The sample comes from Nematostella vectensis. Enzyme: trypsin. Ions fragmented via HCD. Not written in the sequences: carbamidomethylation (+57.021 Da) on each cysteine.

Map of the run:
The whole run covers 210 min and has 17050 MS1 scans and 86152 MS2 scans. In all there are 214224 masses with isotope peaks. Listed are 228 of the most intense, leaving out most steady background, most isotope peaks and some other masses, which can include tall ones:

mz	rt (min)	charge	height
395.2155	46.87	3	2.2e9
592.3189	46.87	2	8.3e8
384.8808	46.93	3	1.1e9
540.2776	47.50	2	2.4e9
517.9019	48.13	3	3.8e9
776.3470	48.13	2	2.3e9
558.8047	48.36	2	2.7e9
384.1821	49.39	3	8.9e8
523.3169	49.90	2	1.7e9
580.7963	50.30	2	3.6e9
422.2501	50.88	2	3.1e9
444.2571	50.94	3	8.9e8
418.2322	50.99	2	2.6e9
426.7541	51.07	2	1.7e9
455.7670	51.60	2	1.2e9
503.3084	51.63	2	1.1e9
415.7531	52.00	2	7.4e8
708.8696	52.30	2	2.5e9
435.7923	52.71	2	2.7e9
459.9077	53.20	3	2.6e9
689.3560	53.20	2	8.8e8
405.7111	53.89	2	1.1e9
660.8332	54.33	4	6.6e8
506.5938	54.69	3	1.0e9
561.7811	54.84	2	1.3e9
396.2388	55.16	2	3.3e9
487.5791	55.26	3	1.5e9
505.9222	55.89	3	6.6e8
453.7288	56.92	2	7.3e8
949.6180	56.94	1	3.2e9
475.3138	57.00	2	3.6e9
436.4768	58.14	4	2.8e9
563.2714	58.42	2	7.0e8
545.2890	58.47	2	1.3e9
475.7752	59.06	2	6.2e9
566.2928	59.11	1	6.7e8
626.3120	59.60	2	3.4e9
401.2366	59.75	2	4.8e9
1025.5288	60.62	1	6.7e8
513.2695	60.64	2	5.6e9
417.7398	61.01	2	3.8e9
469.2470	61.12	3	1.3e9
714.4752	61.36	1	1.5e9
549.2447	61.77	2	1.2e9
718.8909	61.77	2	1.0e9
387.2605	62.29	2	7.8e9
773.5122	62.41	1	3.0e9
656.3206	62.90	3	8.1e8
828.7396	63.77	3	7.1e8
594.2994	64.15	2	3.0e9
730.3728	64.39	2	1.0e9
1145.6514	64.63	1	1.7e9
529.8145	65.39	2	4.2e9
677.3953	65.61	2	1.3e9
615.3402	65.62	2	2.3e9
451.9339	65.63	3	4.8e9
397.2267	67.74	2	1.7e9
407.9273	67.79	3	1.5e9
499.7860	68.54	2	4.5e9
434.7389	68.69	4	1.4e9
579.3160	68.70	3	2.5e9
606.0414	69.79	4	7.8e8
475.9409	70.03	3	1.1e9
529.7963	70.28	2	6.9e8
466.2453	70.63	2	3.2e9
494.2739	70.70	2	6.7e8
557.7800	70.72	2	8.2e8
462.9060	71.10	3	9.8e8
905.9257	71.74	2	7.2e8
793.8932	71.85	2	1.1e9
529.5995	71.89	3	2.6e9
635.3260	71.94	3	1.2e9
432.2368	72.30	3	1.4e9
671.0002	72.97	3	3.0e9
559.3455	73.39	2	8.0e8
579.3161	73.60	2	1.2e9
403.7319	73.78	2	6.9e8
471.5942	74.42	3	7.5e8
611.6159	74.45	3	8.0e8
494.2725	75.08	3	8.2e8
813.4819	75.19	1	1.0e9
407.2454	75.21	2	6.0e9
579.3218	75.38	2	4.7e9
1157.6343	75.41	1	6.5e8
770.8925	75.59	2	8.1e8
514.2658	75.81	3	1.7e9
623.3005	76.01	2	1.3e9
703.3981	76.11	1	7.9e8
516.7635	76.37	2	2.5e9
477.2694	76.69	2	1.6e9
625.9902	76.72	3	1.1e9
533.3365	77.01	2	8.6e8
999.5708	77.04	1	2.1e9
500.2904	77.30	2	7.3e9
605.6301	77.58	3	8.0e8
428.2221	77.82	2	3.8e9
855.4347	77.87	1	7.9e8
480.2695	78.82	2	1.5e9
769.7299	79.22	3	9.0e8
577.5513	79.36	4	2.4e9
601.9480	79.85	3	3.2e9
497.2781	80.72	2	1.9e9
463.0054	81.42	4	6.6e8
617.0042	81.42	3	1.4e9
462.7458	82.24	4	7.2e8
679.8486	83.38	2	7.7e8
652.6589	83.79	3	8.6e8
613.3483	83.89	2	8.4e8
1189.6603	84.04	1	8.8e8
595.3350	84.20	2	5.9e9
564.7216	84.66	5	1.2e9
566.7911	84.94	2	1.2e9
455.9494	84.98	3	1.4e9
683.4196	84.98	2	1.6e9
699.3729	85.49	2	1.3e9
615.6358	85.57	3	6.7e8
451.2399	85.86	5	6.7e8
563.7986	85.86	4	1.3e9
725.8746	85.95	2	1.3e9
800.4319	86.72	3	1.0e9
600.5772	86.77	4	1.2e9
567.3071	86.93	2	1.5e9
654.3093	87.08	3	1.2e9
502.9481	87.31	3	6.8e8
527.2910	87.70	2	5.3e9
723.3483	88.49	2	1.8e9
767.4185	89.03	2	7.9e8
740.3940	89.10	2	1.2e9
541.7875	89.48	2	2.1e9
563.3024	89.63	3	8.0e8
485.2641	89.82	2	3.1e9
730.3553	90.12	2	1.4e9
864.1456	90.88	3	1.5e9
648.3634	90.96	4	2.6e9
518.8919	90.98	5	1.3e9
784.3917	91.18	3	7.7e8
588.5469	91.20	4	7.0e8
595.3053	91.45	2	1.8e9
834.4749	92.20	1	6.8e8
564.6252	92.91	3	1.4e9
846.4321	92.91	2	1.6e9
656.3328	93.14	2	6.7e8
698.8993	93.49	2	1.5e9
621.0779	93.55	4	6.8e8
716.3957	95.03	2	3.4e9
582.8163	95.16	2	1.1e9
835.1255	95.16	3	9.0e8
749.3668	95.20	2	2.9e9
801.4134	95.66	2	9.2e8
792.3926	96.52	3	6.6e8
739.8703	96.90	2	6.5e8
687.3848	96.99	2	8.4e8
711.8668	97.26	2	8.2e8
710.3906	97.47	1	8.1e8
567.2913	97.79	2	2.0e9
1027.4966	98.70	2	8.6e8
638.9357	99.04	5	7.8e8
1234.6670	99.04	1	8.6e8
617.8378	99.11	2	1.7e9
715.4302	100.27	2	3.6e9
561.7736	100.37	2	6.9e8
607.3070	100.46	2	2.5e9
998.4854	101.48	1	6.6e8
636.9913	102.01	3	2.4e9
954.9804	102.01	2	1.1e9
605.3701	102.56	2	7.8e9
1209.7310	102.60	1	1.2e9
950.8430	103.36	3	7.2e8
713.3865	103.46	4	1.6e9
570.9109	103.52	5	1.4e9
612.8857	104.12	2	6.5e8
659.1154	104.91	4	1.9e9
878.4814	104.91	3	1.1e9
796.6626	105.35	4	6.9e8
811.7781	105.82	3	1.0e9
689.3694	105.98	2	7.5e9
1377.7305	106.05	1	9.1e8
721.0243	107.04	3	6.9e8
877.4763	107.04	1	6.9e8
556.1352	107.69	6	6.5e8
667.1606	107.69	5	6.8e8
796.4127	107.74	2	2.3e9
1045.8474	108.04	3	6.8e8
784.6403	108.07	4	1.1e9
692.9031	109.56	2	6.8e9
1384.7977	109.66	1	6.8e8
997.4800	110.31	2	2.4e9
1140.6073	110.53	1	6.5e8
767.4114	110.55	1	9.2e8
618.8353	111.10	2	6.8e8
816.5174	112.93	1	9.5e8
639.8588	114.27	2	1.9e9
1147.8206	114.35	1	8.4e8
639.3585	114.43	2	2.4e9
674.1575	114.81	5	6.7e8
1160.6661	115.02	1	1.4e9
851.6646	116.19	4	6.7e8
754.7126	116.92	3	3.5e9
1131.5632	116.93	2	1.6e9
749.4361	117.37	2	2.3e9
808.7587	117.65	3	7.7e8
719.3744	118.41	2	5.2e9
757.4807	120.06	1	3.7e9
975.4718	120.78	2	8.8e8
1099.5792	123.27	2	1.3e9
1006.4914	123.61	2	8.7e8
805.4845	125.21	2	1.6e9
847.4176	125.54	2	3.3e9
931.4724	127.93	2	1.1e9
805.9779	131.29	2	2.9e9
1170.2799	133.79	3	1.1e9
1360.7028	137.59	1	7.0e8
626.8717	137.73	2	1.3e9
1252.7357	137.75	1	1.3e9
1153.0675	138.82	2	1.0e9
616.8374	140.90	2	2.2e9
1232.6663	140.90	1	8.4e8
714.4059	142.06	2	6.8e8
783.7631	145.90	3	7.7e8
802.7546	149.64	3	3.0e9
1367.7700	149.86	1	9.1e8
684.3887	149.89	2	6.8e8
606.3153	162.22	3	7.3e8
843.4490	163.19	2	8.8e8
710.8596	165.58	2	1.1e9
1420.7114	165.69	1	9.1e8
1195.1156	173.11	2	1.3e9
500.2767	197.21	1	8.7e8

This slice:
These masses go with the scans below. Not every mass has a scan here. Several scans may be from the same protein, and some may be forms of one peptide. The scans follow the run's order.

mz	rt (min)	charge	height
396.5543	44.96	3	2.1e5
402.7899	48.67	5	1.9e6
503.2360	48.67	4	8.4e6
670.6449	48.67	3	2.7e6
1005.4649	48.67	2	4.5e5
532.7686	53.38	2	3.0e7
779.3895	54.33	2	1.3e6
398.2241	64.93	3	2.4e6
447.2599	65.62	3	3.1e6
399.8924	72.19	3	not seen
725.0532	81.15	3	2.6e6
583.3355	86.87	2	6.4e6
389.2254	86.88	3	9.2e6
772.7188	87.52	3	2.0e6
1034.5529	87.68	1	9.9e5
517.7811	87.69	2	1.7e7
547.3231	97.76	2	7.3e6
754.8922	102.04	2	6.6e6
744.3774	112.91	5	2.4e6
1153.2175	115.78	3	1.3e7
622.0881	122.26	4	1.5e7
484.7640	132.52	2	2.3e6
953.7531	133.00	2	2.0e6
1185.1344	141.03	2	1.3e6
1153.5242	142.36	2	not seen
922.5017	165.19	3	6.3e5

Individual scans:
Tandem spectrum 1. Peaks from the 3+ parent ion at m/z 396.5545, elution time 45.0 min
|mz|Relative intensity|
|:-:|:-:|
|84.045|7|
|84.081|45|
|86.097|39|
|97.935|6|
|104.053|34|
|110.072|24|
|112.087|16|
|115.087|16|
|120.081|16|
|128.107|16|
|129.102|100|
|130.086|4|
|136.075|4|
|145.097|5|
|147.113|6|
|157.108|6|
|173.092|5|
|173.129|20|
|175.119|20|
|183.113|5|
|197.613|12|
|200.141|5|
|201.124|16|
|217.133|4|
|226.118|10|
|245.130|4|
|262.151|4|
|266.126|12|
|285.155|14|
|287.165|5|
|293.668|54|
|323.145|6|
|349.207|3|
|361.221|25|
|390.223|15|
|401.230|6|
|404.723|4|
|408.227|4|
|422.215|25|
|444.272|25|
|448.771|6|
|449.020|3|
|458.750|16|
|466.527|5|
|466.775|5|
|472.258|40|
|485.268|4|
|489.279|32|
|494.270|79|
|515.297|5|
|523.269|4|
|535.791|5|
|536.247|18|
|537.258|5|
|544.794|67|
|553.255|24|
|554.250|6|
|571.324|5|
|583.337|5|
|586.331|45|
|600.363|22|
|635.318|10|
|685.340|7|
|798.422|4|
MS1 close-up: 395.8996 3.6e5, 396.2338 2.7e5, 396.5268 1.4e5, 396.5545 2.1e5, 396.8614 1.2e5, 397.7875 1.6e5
Possible peptides:
- VTATLENQRR, 0.99
What each peak is: {"y1": 175.119, "y4^2": 287.165, "y6^2": 408.227, "y7^2": 458.750, "y8^2": 494.270, "y9^2": 544.794, "b2": 201.124, "y1-H2O": 157.108, "y5-NH3": 685.340, "y6-NH3": 798.422, "y8-H2O^2": 485.268, "y9-H2O^2": 535.791, "b2-H2O": 183.113, "a2": 173.129, "E-H2O immonium": 84.045, "L/I immonium": 86.097, "R-NH3 immonium": 112.087}

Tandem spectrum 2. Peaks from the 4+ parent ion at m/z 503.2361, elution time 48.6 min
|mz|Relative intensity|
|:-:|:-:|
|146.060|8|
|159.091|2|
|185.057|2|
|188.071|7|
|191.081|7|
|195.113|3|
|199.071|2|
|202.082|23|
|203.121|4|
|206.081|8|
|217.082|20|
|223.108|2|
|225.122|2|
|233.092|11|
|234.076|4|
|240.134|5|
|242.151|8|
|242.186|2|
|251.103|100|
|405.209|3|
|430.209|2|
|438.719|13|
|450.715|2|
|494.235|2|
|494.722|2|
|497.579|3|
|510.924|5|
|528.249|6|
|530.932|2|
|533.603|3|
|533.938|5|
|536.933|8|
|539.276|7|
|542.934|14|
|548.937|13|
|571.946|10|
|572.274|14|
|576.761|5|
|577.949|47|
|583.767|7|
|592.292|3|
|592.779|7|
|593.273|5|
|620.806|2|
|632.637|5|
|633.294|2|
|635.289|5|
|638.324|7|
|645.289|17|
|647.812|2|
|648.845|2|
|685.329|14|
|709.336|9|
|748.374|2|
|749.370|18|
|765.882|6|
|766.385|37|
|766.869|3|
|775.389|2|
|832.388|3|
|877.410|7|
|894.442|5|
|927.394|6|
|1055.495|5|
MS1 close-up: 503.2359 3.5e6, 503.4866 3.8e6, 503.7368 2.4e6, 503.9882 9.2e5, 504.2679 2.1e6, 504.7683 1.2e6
Possible peptides:
- DYSNLKHERPDYEKES, 0.99
What each peak is: {"y9^2": 576.761, "y10^2": 645.289, "y11^2": 709.336, "y12^2": 765.882, "y12^3": 510.924, "y13^3": 548.937, "y14^3": 577.949, "b8^2": 494.235, "b9^2": 572.274, "b10^2": 620.806, "y2-H2O": 217.082, "a2": 251.103, "internal SN": 202.082, "internal LK": 242.186}

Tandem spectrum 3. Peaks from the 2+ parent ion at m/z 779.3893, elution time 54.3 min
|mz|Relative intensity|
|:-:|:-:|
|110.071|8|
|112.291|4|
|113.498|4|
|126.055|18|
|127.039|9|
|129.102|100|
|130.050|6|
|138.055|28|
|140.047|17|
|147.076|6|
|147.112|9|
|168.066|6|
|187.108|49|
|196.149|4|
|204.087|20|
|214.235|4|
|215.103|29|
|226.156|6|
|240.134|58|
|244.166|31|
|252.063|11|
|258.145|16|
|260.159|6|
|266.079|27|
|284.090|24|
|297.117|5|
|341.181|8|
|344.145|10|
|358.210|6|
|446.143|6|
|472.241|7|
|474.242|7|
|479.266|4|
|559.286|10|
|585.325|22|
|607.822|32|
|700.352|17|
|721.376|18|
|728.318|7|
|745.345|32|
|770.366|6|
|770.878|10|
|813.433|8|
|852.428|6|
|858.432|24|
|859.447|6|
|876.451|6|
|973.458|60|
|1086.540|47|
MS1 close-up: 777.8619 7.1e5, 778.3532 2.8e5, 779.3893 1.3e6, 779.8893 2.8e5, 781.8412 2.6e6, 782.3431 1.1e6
Possible peptides:
- DVEKIDLGESNNPK, 0.99
What each peak is: {"y1": 147.112, "y2": 244.166, "y3": 358.210, "y5": 559.286, "y7": 745.345, "y8": 858.432, "y9": 973.458, "y11^2": 607.822, "b2": 215.103, "b3": 344.145, "b4": 472.241, "b5": 585.325, "b6": 700.352, "b7": 813.433, "b10": 1086.540, "y1-H2O": 129.102, "y2-H2O": 226.156, "y3-NH3": 341.181, "y7-NH3": 728.318, "a2": 187.108, "p-NH3^2": 770.878, "internal EK-H2O": 240.134, "internal EK": 258.145}

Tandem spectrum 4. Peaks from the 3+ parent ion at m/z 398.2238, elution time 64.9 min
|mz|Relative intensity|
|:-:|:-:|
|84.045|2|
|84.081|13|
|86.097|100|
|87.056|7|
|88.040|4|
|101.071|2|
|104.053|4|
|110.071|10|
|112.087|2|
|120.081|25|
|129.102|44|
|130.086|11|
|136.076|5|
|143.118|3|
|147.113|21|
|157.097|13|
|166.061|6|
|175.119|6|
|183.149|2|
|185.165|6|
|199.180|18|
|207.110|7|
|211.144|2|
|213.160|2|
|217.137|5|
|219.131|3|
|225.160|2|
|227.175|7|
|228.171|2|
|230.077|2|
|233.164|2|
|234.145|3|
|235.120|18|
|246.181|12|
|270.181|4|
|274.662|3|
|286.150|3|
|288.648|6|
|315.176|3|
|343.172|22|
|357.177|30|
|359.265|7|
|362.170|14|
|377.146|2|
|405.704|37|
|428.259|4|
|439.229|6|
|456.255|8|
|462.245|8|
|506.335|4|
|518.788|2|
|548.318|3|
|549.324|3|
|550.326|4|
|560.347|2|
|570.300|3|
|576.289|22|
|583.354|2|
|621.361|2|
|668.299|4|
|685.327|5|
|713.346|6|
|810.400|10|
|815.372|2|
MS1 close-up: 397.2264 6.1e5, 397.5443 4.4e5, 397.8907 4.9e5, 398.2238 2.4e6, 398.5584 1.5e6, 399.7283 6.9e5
Possible peptides:
- REGLNDFIVK as its M+2 isotope, 0.99
What each peak is: {"y1": 147.113, "y2": 246.181, "y3": 359.265, "y4": 506.335, "y5": 621.361, "b2": 286.150, "b3": 343.172, "b4": 456.255, "b5": 570.300, "b6": 685.327, "y1-H2O": 129.102, "y1-NH3": 130.086, "y2-H2O": 228.171, "b4-NH3": 439.229, "b6-NH3": 668.299, "b7-NH3": 815.372, "a3": 315.176, "a4": 428.259, "internal NDF": 377.146, "E-H2O immonium": 84.045, "K-NH3 immonium": 84.081, "L/I immonium": 86.097, "N immonium": 87.056, "D immonium": 88.040, "R-NH3 immonium": 112.087, "F immonium": 120.081}

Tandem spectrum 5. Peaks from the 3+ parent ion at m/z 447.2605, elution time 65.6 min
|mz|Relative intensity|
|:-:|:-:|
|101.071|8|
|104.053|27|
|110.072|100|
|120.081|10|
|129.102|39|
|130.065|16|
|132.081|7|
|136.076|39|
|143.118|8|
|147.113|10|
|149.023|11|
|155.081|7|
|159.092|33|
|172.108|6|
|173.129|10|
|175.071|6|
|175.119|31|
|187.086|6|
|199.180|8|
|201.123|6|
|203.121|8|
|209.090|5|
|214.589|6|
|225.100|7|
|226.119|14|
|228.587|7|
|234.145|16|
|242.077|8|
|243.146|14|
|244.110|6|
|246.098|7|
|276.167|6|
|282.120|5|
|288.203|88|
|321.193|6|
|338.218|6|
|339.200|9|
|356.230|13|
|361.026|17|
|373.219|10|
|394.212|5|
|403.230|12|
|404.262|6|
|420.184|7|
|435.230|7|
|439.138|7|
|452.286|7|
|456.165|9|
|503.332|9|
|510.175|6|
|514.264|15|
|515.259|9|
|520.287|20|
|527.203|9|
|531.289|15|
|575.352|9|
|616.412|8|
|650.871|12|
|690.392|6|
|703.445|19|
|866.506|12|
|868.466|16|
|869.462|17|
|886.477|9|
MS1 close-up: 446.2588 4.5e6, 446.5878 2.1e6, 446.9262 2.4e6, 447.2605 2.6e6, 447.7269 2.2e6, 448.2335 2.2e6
Possible peptides: none found

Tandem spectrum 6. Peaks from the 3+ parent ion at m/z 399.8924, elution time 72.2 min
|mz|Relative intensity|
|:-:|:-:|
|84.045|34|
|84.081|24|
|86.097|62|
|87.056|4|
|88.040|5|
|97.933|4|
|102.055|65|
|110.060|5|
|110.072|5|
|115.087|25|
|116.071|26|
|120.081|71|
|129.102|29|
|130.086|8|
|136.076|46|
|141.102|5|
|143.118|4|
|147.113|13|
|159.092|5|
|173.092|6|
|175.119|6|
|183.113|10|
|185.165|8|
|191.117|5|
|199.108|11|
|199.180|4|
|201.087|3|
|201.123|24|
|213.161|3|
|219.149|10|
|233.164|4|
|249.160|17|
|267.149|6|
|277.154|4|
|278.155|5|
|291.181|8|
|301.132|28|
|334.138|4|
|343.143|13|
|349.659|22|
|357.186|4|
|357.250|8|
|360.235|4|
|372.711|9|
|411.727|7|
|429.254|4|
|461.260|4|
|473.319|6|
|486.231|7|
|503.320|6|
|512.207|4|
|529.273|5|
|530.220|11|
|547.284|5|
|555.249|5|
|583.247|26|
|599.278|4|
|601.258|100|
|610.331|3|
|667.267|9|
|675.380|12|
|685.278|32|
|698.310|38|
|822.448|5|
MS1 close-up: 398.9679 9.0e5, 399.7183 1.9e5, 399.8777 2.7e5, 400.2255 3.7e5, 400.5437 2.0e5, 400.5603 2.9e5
Possible peptides:
- YLVFSDIGRK, 0.99
What each peak is: {"y1": 147.113, "y3": 360.235, "y4": 473.319, "y6": 675.380, "y7": 822.448, "y7^2": 411.727, "y8^2": 461.260, "b2": 277.154, "y1-H2O": 129.102, "y1-NH3": 130.086, "a2": 249.160, "K-NH3 immonium": 84.081, "L/I immonium": 86.097, "D immonium": 88.040, "F immonium": 120.081, "Y immonium": 136.076}

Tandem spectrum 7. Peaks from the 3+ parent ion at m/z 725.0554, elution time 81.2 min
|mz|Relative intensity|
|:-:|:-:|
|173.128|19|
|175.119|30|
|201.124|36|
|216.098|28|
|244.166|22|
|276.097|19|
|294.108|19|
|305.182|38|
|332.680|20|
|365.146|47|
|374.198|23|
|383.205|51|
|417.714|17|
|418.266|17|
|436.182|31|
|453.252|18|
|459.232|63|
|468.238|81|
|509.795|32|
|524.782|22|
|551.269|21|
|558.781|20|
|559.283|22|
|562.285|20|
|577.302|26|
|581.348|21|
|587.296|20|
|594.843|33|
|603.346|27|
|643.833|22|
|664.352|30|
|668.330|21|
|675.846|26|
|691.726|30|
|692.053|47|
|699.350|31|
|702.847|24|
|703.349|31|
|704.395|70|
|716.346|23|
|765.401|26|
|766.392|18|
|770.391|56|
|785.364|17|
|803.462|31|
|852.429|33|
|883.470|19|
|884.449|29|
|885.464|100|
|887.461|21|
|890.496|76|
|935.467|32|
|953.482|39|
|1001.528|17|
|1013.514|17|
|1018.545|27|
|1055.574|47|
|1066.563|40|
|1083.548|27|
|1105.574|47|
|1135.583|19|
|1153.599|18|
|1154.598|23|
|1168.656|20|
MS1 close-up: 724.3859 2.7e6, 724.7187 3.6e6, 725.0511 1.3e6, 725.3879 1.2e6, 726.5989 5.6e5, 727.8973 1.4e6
Possible peptides:
- RHEQLTSTLSQSVTNALTGK as its M+2 isotope, 0.99
What each peak is: {"y3": 305.182, "y4": 418.266, "y6": 603.346, "y7": 704.395, "y8": 803.462, "y9": 890.496, "y10": 1018.545, "b4": 551.269, "b5": 664.352, "b5^2": 332.680, "b6": 765.401, "b6^2": 383.205, "b7": 852.429, "b8": 953.482, "b9": 1066.563, "b10": 1153.599, "b10^2": 577.302, "y4-NH3^2": 201.124, "y10-NH3": 1001.528, "b6-H2O^2": 374.198, "b7-H2O^2": 417.714, "b8-H2O": 935.467, "b8-H2O^2": 468.238, "b9-H2O^2": 524.782, "b10-H2O": 1135.583, "b12-H2O^2": 675.846, "internal SQ": 216.098, "b10 isotope": 1154.598}

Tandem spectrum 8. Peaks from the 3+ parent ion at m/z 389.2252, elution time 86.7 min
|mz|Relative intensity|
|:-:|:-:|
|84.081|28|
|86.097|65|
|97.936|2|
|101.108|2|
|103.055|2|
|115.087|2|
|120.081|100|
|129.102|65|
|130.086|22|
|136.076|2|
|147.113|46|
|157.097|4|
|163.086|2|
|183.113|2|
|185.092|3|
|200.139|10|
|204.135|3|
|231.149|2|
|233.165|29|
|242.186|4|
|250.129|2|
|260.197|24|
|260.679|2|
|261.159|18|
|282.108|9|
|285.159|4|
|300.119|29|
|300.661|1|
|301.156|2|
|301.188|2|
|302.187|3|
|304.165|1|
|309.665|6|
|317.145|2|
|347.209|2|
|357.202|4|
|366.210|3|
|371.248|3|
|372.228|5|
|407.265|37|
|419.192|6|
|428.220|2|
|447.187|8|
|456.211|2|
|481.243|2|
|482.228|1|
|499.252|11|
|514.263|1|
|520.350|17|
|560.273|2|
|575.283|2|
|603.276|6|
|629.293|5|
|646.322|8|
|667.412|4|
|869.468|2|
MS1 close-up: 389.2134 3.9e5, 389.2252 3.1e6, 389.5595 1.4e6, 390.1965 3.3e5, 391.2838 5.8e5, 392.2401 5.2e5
Possible peptides:
- AKPSDFLFLK, 0.99
What each peak is: {"y1": 147.113, "y2": 260.197, "y3": 407.265, "y3^2": 204.135, "y4": 520.350, "y4^2": 260.679, "y5": 667.412, "y7": 869.468, "b2": 200.139, "b5": 499.252, "b5^2": 250.129, "b6": 646.322, "y1-H2O": 129.102, "y1-NH3": 130.086, "y2-H2O": 242.186, "b2-NH3": 183.113, "b4-H2O": 366.210, "b5-H2O": 481.243, "b5-NH3": 482.228, "b6-NH3": 629.293, "internal PS-CO": 157.097, "internal PS": 185.092, "internal FL-CO": 233.165, "internal FL": 261.159, "internal PSD-H2O": 282.108, "internal PSD": 300.119, "internal PSDF": 447.187, "internal PSDFL": 560.273, "K-NH3 immonium": 84.081, "L/I immonium": 86.097, "K immonium": 101.108, "F immonium": 120.081}

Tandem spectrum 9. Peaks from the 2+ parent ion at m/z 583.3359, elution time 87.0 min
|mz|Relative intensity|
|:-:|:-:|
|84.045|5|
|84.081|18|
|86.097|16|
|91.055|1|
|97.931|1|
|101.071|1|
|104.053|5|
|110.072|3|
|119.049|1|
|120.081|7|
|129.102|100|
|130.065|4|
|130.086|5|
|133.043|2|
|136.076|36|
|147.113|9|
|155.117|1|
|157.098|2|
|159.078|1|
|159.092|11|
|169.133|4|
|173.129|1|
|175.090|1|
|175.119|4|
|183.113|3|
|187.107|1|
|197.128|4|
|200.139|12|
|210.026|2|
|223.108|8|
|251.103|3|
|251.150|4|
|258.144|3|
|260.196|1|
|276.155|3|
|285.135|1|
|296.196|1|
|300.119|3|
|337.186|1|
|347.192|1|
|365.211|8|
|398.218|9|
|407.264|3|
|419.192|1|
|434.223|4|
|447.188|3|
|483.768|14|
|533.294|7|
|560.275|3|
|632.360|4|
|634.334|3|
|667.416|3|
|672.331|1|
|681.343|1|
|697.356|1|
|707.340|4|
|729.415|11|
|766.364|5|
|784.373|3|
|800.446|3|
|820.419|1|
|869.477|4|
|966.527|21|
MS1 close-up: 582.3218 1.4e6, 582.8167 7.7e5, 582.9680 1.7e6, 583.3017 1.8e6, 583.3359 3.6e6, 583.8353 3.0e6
Same neutral mass as scan 8, at another charge and at about the same time. Shared peaks include that scan's b2, y1, y2, y3, y5 and y7.
Possible peptides:
- AKPSDFLFLK, 0.99
What each peak is: {"y1": 147.113, "y2": 260.196, "y3": 407.264, "y5": 667.416, "y7": 869.477, "y8": 966.527, "y8^2": 483.768, "b2": 200.139, "y1-H2O": 129.102, "y1-NH3": 130.086, "b2-NH3": 183.113, "internal PSD": 300.119, "internal PSDF": 447.188, "internal PSDFL": 560.275, "internal PSDFLF": 707.340, "K-NH3 immonium": 84.081, "L/I immonium": 86.097, "F immonium": 120.081}

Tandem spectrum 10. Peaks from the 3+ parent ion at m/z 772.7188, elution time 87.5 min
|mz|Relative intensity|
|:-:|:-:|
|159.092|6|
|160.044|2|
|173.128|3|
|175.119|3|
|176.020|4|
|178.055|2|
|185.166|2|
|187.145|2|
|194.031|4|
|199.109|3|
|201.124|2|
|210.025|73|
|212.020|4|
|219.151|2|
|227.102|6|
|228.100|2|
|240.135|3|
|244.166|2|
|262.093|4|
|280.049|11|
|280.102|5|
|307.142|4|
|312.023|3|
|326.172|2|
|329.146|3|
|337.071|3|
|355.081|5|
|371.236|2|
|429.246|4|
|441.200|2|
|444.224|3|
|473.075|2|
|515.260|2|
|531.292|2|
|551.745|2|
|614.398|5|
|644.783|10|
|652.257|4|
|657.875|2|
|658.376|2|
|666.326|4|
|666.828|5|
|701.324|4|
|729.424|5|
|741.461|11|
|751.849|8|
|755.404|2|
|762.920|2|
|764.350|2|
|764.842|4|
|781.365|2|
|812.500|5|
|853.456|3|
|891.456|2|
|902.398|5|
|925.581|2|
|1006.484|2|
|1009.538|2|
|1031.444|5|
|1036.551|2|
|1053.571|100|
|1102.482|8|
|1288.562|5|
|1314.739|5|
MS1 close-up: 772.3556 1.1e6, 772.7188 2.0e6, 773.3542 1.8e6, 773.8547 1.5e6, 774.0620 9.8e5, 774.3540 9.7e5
Possible peptides:
- SGTTSTFCGTPEYLAPEVLRK as its M+2 isotope, 0.60
What each peak is: {"y6": 741.461, "y6^2": 371.236, "y7": 812.500, "y8": 925.581, "y11": 1314.739, "y11^2": 657.875, "b3-H2O": 228.100, "b4-H2O": 329.146, "y11^2 isotope": 658.376}

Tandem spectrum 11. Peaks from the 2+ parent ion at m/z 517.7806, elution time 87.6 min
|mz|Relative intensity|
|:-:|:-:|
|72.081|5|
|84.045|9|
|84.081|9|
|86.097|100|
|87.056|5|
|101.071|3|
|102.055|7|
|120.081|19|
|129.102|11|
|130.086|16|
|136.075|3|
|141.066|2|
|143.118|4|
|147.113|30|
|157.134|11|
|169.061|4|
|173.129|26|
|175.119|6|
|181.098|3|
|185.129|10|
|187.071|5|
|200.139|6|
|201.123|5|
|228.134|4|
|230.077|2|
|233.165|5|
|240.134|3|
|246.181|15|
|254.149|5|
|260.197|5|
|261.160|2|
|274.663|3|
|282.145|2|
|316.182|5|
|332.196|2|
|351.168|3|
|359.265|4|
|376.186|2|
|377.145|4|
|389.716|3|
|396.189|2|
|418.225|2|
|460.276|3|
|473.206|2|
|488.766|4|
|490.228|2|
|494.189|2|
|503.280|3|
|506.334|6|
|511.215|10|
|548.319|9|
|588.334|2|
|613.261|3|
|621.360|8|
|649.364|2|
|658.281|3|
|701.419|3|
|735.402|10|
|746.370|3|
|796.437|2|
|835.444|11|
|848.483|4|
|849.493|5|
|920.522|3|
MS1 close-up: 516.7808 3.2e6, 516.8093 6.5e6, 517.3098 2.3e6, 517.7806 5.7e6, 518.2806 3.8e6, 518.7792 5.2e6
Possible peptides:
- EGLNDFIVK, 0.99
What each peak is: {"y1": 147.113, "y2": 246.181, "y3": 359.265, "y4": 506.334, "y5": 621.360, "y6": 735.402, "y7": 848.483, "b2": 187.071, "y1-H2O": 129.102, "y1-NH3": 130.086, "b2-H2O": 169.061, "b3-H2O": 282.145, "b4-H2O": 396.189, "b5-H2O": 511.215, "b6-H2O": 658.281, "a1": 102.055, "internal LN-CO": 200.139, "internal LN": 228.134, "internal ND": 230.077, "internal FI-CO": 233.165, "internal FI": 261.160, "internal DFI": 376.186, "internal NDF": 377.145, "internal LNDF": 490.228, "V immonium": 72.081, "E-H2O immonium": 84.045, "K-NH3 immonium": 84.081, "L/I immonium": 86.097, "N immonium": 87.056, "F immonium": 120.081}

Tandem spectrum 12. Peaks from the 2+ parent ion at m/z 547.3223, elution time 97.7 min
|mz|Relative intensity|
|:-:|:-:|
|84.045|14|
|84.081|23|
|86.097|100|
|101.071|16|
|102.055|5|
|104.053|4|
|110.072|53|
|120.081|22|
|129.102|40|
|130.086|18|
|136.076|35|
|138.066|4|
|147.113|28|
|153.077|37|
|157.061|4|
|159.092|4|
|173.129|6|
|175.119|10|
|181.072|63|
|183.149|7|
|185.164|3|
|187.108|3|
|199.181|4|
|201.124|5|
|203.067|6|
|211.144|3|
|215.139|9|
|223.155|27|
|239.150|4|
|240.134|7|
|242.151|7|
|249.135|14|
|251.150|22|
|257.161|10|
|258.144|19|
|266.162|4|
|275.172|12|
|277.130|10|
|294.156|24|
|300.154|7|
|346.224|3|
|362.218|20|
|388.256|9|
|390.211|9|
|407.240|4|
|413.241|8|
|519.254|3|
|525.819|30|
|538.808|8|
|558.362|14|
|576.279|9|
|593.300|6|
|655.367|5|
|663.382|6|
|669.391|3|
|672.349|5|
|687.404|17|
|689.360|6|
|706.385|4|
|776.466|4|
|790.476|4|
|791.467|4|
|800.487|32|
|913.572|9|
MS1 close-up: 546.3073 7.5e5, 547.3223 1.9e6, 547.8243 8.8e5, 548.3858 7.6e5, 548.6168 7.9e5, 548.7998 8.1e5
Possible peptides:
- (carb)-HILEGLLQK, 0.90
What each peak is: {"y1": 147.113, "y2": 275.172, "y3": 388.256, "y5": 558.362, "y6": 687.404, "y7": 800.487, "y8": 913.572, "b1": 181.072, "b2": 294.156, "b3": 407.240, "b5": 593.300, "b6": 706.385, "y1-H2O": 129.102, "y1-NH3": 130.086, "y2-H2O": 257.161, "y2-NH3": 258.144, "y6-H2O": 669.391, "a1": 153.077, "a2": 266.162, "p-NH3^2": 538.808, "internal LQ": 242.151, "internal LEG": 300.154, "internal ILEG": 413.241, "E-H2O immonium": 84.045, "K-NH3 immonium": 84.081, "L/I immonium": 86.097, "Q immonium": 101.071, "E immonium": 102.055, "H immonium": 110.072}

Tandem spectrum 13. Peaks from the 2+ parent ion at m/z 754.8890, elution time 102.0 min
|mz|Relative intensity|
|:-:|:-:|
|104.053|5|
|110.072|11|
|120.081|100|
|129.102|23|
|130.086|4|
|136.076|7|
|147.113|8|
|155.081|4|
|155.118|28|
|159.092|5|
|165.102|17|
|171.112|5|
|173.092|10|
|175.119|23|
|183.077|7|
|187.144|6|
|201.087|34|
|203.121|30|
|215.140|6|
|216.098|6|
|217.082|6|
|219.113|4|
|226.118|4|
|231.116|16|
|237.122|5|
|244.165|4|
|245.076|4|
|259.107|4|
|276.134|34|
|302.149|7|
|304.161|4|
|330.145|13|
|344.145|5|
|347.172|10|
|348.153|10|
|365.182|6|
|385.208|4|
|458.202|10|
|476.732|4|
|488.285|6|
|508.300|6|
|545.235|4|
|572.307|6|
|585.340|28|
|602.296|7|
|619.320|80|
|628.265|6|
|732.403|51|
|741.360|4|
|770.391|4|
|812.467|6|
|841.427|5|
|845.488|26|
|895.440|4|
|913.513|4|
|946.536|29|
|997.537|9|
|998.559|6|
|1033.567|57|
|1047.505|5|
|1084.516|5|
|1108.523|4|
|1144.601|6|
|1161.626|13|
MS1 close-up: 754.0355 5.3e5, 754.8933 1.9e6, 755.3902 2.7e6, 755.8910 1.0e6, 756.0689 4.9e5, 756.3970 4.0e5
Possible peptides:
- EAFQSTILPAFER, 0.99
What each peak is: {"y1": 175.119, "y2": 304.161, "y5": 619.320, "y6": 732.403, "y7": 845.488, "y8": 946.536, "y9": 1033.567, "y10": 1161.626, "b2": 201.087, "b3": 348.153, "y5-NH3": 602.296, "y10-NH3": 1144.601, "y10-H2O^2": 572.307, "b2-H2O": 183.077, "b3-H2O": 330.145, "b4-H2O": 458.202, "b5-H2O": 545.235, "a2": 173.092, "internal TI-CO": 187.144, "internal TI": 215.140, "internal QS": 216.098, "internal AF": 219.113, "internal FQ": 276.134, "internal AFQ": 347.172, "F immonium": 120.081}

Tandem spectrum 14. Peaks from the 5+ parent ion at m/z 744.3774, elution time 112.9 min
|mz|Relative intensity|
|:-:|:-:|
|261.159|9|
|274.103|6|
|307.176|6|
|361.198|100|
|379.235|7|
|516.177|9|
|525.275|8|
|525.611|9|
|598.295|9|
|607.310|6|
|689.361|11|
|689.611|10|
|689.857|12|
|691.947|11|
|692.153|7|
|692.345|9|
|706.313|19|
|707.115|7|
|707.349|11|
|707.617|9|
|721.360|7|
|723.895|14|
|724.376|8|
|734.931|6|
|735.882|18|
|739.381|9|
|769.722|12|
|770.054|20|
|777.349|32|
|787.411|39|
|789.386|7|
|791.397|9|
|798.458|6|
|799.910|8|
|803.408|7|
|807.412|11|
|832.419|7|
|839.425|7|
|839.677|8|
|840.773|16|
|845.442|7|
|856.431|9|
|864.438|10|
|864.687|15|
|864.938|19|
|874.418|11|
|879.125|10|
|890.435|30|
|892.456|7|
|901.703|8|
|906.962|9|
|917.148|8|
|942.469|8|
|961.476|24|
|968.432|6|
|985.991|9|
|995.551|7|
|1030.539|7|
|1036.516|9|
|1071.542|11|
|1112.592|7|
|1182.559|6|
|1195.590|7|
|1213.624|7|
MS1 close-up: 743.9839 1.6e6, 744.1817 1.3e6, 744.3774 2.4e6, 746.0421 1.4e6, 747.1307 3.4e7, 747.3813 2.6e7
Possible peptides: none found

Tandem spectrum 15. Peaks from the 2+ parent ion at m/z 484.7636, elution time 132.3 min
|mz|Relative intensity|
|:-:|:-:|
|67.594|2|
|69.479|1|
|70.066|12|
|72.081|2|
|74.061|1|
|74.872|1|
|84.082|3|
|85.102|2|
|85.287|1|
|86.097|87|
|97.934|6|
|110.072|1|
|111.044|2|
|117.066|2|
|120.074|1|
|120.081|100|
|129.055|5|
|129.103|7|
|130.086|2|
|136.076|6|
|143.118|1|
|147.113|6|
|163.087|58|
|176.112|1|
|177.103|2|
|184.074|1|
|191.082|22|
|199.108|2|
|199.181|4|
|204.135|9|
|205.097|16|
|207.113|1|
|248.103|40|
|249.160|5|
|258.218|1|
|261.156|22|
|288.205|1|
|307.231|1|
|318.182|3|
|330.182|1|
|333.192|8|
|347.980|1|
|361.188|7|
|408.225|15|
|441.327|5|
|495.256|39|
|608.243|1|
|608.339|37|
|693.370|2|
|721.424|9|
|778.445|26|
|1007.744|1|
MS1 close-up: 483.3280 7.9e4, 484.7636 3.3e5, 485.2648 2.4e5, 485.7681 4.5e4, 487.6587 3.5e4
Possible peptides: unknown

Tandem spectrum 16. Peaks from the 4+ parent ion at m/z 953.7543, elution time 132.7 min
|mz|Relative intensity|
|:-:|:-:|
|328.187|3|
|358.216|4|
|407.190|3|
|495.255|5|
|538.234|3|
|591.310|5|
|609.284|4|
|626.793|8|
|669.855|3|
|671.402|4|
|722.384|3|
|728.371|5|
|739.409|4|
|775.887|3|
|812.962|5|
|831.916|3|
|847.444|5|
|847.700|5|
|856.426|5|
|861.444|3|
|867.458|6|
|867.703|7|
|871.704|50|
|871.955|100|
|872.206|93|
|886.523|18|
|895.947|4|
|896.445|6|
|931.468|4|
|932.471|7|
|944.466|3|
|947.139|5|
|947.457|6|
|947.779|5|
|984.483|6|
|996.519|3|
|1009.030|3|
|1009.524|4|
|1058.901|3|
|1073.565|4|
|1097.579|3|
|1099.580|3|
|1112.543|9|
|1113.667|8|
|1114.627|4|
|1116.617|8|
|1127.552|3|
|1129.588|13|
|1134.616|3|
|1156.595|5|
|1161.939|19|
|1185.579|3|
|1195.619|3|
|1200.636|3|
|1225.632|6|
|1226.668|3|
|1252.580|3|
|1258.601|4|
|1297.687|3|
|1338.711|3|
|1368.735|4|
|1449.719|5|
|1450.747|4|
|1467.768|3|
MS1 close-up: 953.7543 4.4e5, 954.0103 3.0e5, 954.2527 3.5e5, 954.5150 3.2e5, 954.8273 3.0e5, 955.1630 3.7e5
Possible peptides:
- VDIPPDSTSAVRPEDPSILQLIELIQQQHSEISR as its M+1 isotope, 0.90
What each peak is: {"y5": 591.310, "y6": 728.371, "y7": 856.426, "y8": 984.483, "y9": 1112.543, "y10": 1225.632, "y11": 1338.711, "y11^2": 669.855, "y12": 1467.768, "y19^2": 1116.617, "y28^3": 1058.901, "y30^3": 1129.588, "y31^3": 1161.939, "y31^4": 871.704, "b3": 328.187, "y31^4 isotope": 871.955, "y31^4 2nd isotope": 872.206}

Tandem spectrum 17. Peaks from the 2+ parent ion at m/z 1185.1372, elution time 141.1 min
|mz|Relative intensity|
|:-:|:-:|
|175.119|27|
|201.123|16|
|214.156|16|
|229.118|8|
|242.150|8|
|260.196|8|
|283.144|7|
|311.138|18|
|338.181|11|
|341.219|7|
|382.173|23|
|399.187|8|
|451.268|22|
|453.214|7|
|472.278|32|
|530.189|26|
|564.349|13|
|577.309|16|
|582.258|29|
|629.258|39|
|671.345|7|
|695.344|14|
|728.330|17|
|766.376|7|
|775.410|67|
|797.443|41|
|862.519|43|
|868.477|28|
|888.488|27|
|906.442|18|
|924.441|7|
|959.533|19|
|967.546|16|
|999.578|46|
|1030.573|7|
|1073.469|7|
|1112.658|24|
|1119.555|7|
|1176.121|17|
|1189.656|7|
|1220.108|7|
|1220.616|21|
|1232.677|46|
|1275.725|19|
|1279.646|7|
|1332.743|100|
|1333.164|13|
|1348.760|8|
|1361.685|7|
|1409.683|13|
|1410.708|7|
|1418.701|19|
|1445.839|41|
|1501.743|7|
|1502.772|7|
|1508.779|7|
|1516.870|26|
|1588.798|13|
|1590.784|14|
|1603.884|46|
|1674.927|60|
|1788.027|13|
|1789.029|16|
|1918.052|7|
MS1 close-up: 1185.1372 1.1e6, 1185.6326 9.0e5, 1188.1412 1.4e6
Possible peptides:
- FYAAEIASAIGYLHGLQIIYR, 0.99
What each peak is: {"y1": 175.119, "y2": 338.181, "y3": 451.268, "y4": 564.349, "y7": 862.519, "y8": 999.578, "y9": 1112.658, "y10": 1275.725, "y11": 1332.743, "y12": 1445.839, "y13": 1516.870, "y14": 1603.884, "y15": 1674.927, "y16": 1788.027, "b2": 311.138, "b3": 382.173, "b4": 453.214, "b5": 582.258, "b6": 695.344, "b7": 766.376, "b9": 924.441, "b9-H2O": 906.442, "a2": 283.144, "p-H2O^2": 1176.121, "internal LQ-CO": 214.156, "internal LQ": 242.150, "y16 isotope": 1789.029}

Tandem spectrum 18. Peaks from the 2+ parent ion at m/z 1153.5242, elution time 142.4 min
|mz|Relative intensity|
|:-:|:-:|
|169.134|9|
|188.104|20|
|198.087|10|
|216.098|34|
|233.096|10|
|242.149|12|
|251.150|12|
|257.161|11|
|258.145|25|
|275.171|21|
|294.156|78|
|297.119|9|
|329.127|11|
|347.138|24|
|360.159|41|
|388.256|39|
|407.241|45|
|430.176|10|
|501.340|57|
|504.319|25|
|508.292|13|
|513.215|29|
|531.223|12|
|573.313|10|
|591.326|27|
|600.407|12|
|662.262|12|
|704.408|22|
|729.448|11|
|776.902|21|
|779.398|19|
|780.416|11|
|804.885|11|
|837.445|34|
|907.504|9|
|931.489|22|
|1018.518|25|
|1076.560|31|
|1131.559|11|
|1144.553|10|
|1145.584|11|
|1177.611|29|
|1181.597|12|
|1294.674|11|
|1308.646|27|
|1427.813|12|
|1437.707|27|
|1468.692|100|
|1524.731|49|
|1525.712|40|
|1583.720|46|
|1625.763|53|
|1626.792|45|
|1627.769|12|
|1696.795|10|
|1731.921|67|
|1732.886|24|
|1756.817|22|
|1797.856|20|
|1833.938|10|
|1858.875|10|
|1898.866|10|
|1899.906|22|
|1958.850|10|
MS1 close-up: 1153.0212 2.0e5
Possible peptides:
- NTMTTMTSEMTSEMEVLLQK as its M+1 isotope, 0.99
What each peak is: {"y2": 275.171, "y3": 388.256, "y4": 501.340, "y5": 600.407, "y6": 729.448, "y9": 1076.560, "y10": 1177.611, "y11": 1308.646, "y12": 1437.707, "y13": 1524.731, "y14": 1625.763, "y15": 1756.817, "b2": 216.098, "b3": 347.138, "y2-H2O": 257.161, "y2-NH3": 258.145, "y14-NH3^2": 804.885, "b2-H2O": 198.087, "b3-H2O": 329.127, "b4-H2O": 430.176, "b5-H2O": 531.223, "b6-H2O": 662.262, "a2": 188.104, "internal MEV": 360.159}

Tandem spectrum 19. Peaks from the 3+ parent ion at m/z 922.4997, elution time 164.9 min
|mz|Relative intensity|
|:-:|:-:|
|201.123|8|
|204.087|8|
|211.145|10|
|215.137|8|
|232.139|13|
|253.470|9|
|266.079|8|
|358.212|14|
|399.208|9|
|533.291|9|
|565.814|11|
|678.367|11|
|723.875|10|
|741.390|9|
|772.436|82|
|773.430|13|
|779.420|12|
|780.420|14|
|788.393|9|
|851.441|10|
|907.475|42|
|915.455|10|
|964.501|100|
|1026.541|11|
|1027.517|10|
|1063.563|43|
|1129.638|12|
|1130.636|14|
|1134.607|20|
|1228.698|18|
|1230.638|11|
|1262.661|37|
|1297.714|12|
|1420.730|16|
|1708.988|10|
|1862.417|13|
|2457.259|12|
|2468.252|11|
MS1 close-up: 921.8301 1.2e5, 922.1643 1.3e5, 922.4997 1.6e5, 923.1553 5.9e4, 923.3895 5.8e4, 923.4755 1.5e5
Possible peptides:
- RYPELIPLFVCIGAAVGGATWFIGR as its M+2 isotope, 0.90
What each peak is: {"y2": 232.139, "y5": 678.367, "y6": 779.420, "y8": 907.475, "y9": 964.501, "y10": 1063.563, "y11": 1134.607, "y13": 1262.661, "b6": 772.436, "b9": 1129.638, "b10": 1228.698, "b3-H2O": 399.208, "internal IP": 211.145, "internal PLF": 358.212, "y6 isotope": 780.420, "b9 isotope": 1130.636}

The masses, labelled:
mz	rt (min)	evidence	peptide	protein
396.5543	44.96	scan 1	VTATLENQRR	Enhancer of mRNA-decapping protein 4 C-terminal domain-containing protein (A7T0T8)
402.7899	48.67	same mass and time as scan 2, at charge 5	DYSNLKHERPDYEKES	NADH dehydrogenase [ubiquinone] 1 alpha subcomplex subunit 4 (A7RHJ0)
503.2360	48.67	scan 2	DYSNLKHERPDYEKES	NADH dehydrogenase [ubiquinone] 1 alpha subcomplex subunit 4 (A7RHJ0)
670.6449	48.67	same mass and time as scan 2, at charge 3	DYSNLKHERPDYEKES	NADH dehydrogenase [ubiquinone] 1 alpha subcomplex subunit 4 (A7RHJ0)
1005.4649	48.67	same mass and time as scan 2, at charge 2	DYSNLKHERPDYEKES	NADH dehydrogenase [ubiquinone] 1 alpha subcomplex subunit 4 (A7RHJ0)
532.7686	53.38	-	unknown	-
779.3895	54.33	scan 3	DVEKIDLGESNNPK	Uncharacterized protein (A7SEW2)
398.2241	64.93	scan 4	REGLNDFIVK as its M+2 isotope	Uncharacterized protein (A7SEW2)
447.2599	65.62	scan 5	unknown	-
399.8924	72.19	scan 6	YLVFSDIGRK	Enhancer of mRNA-decapping protein 4 C-terminal domain-containing protein (A7T0T8)
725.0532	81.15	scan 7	RHEQLTSTLSQSVTNALTGK as its M+2 isotope	Enhancer of mRNA-decapping protein 4 C-terminal domain-containing protein (A7T0T8)
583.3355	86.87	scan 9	AKPSDFLFLK	Uncharacterized protein (A7SEW2)
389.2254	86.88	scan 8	AKPSDFLFLK	Uncharacterized protein (A7SEW2)
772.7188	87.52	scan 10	SGTTSTFCGTPEYLAPEVLRK as its M+2 isotope (uncertain)	Uncharacterized protein (A7SEW2), if the peptide is right
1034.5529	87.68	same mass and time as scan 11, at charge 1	EGLNDFIVK	Uncharacterized protein (A7SEW2)
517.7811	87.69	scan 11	EGLNDFIVK	Uncharacterized protein (A7SEW2)
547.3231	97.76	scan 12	(carb)-HILEGLLQK	Uncharacterized protein (A7SEW2)
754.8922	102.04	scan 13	EAFQSTILPAFER	Enhancer of mRNA-decapping protein 4 C-terminal domain-containing protein (A7T0T8)
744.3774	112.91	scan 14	unknown	-
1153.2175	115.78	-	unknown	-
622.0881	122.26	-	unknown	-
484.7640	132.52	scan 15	unknown	-
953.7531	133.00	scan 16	VDIPPDSTSAVRPEDPSILQLIELIQQQHSEISR as its M+1 isotope	Enhancer of mRNA-decapping protein 4 C-terminal domain-containing protein (A7T0T8)
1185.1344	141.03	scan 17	FYAAEIASAIGYLHGLQIIYR	Uncharacterized protein (A7SEW2)
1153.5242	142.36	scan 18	NTMTTMTSEMTSEMEVLLQK as its M+1 isotope	Enhancer of mRNA-decapping protein 4 C-terminal domain-containing protein (A7T0T8)
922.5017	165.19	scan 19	RYPELIPLFVCIGAAVGGATWFIGR as its M+2 isotope	NADH dehydrogenase [ubiquinone] 1 alpha subcomplex subunit 4 (A7RHJ0)

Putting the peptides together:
- Scans 1, 6, 7, 13, 16 and 18: 6 peptides of Enhancer of mRNA-decapping protein 4 C-terminal domain-containing protein (NEMVEDRAFT_v1g220599, A7T0T8). These scans cover residues 27-36, 461-494, 536-555, 613-625, 649-658 and 687-706 of its 845 residues.
- Scans 2 and 19: 2 peptides of NADH dehydrogenase [ubiquinone] 1 alpha subcomplex subunit 4 (NEMVEDRAFT_v1g197216, A7RHJ0). These scans cover residues 8-32 and 67-82 of its 82 residues.
- Scans 3, 4, 8, 9, 11, 12 and 17: 6 peptides of Uncharacterized protein (NEMVEDRAFT_v1g115630, A7SEW2). These scans cover residues 6-15, 55-78, 177-197 and 302-310 of its 410 residues. Scan 10 may belong here too.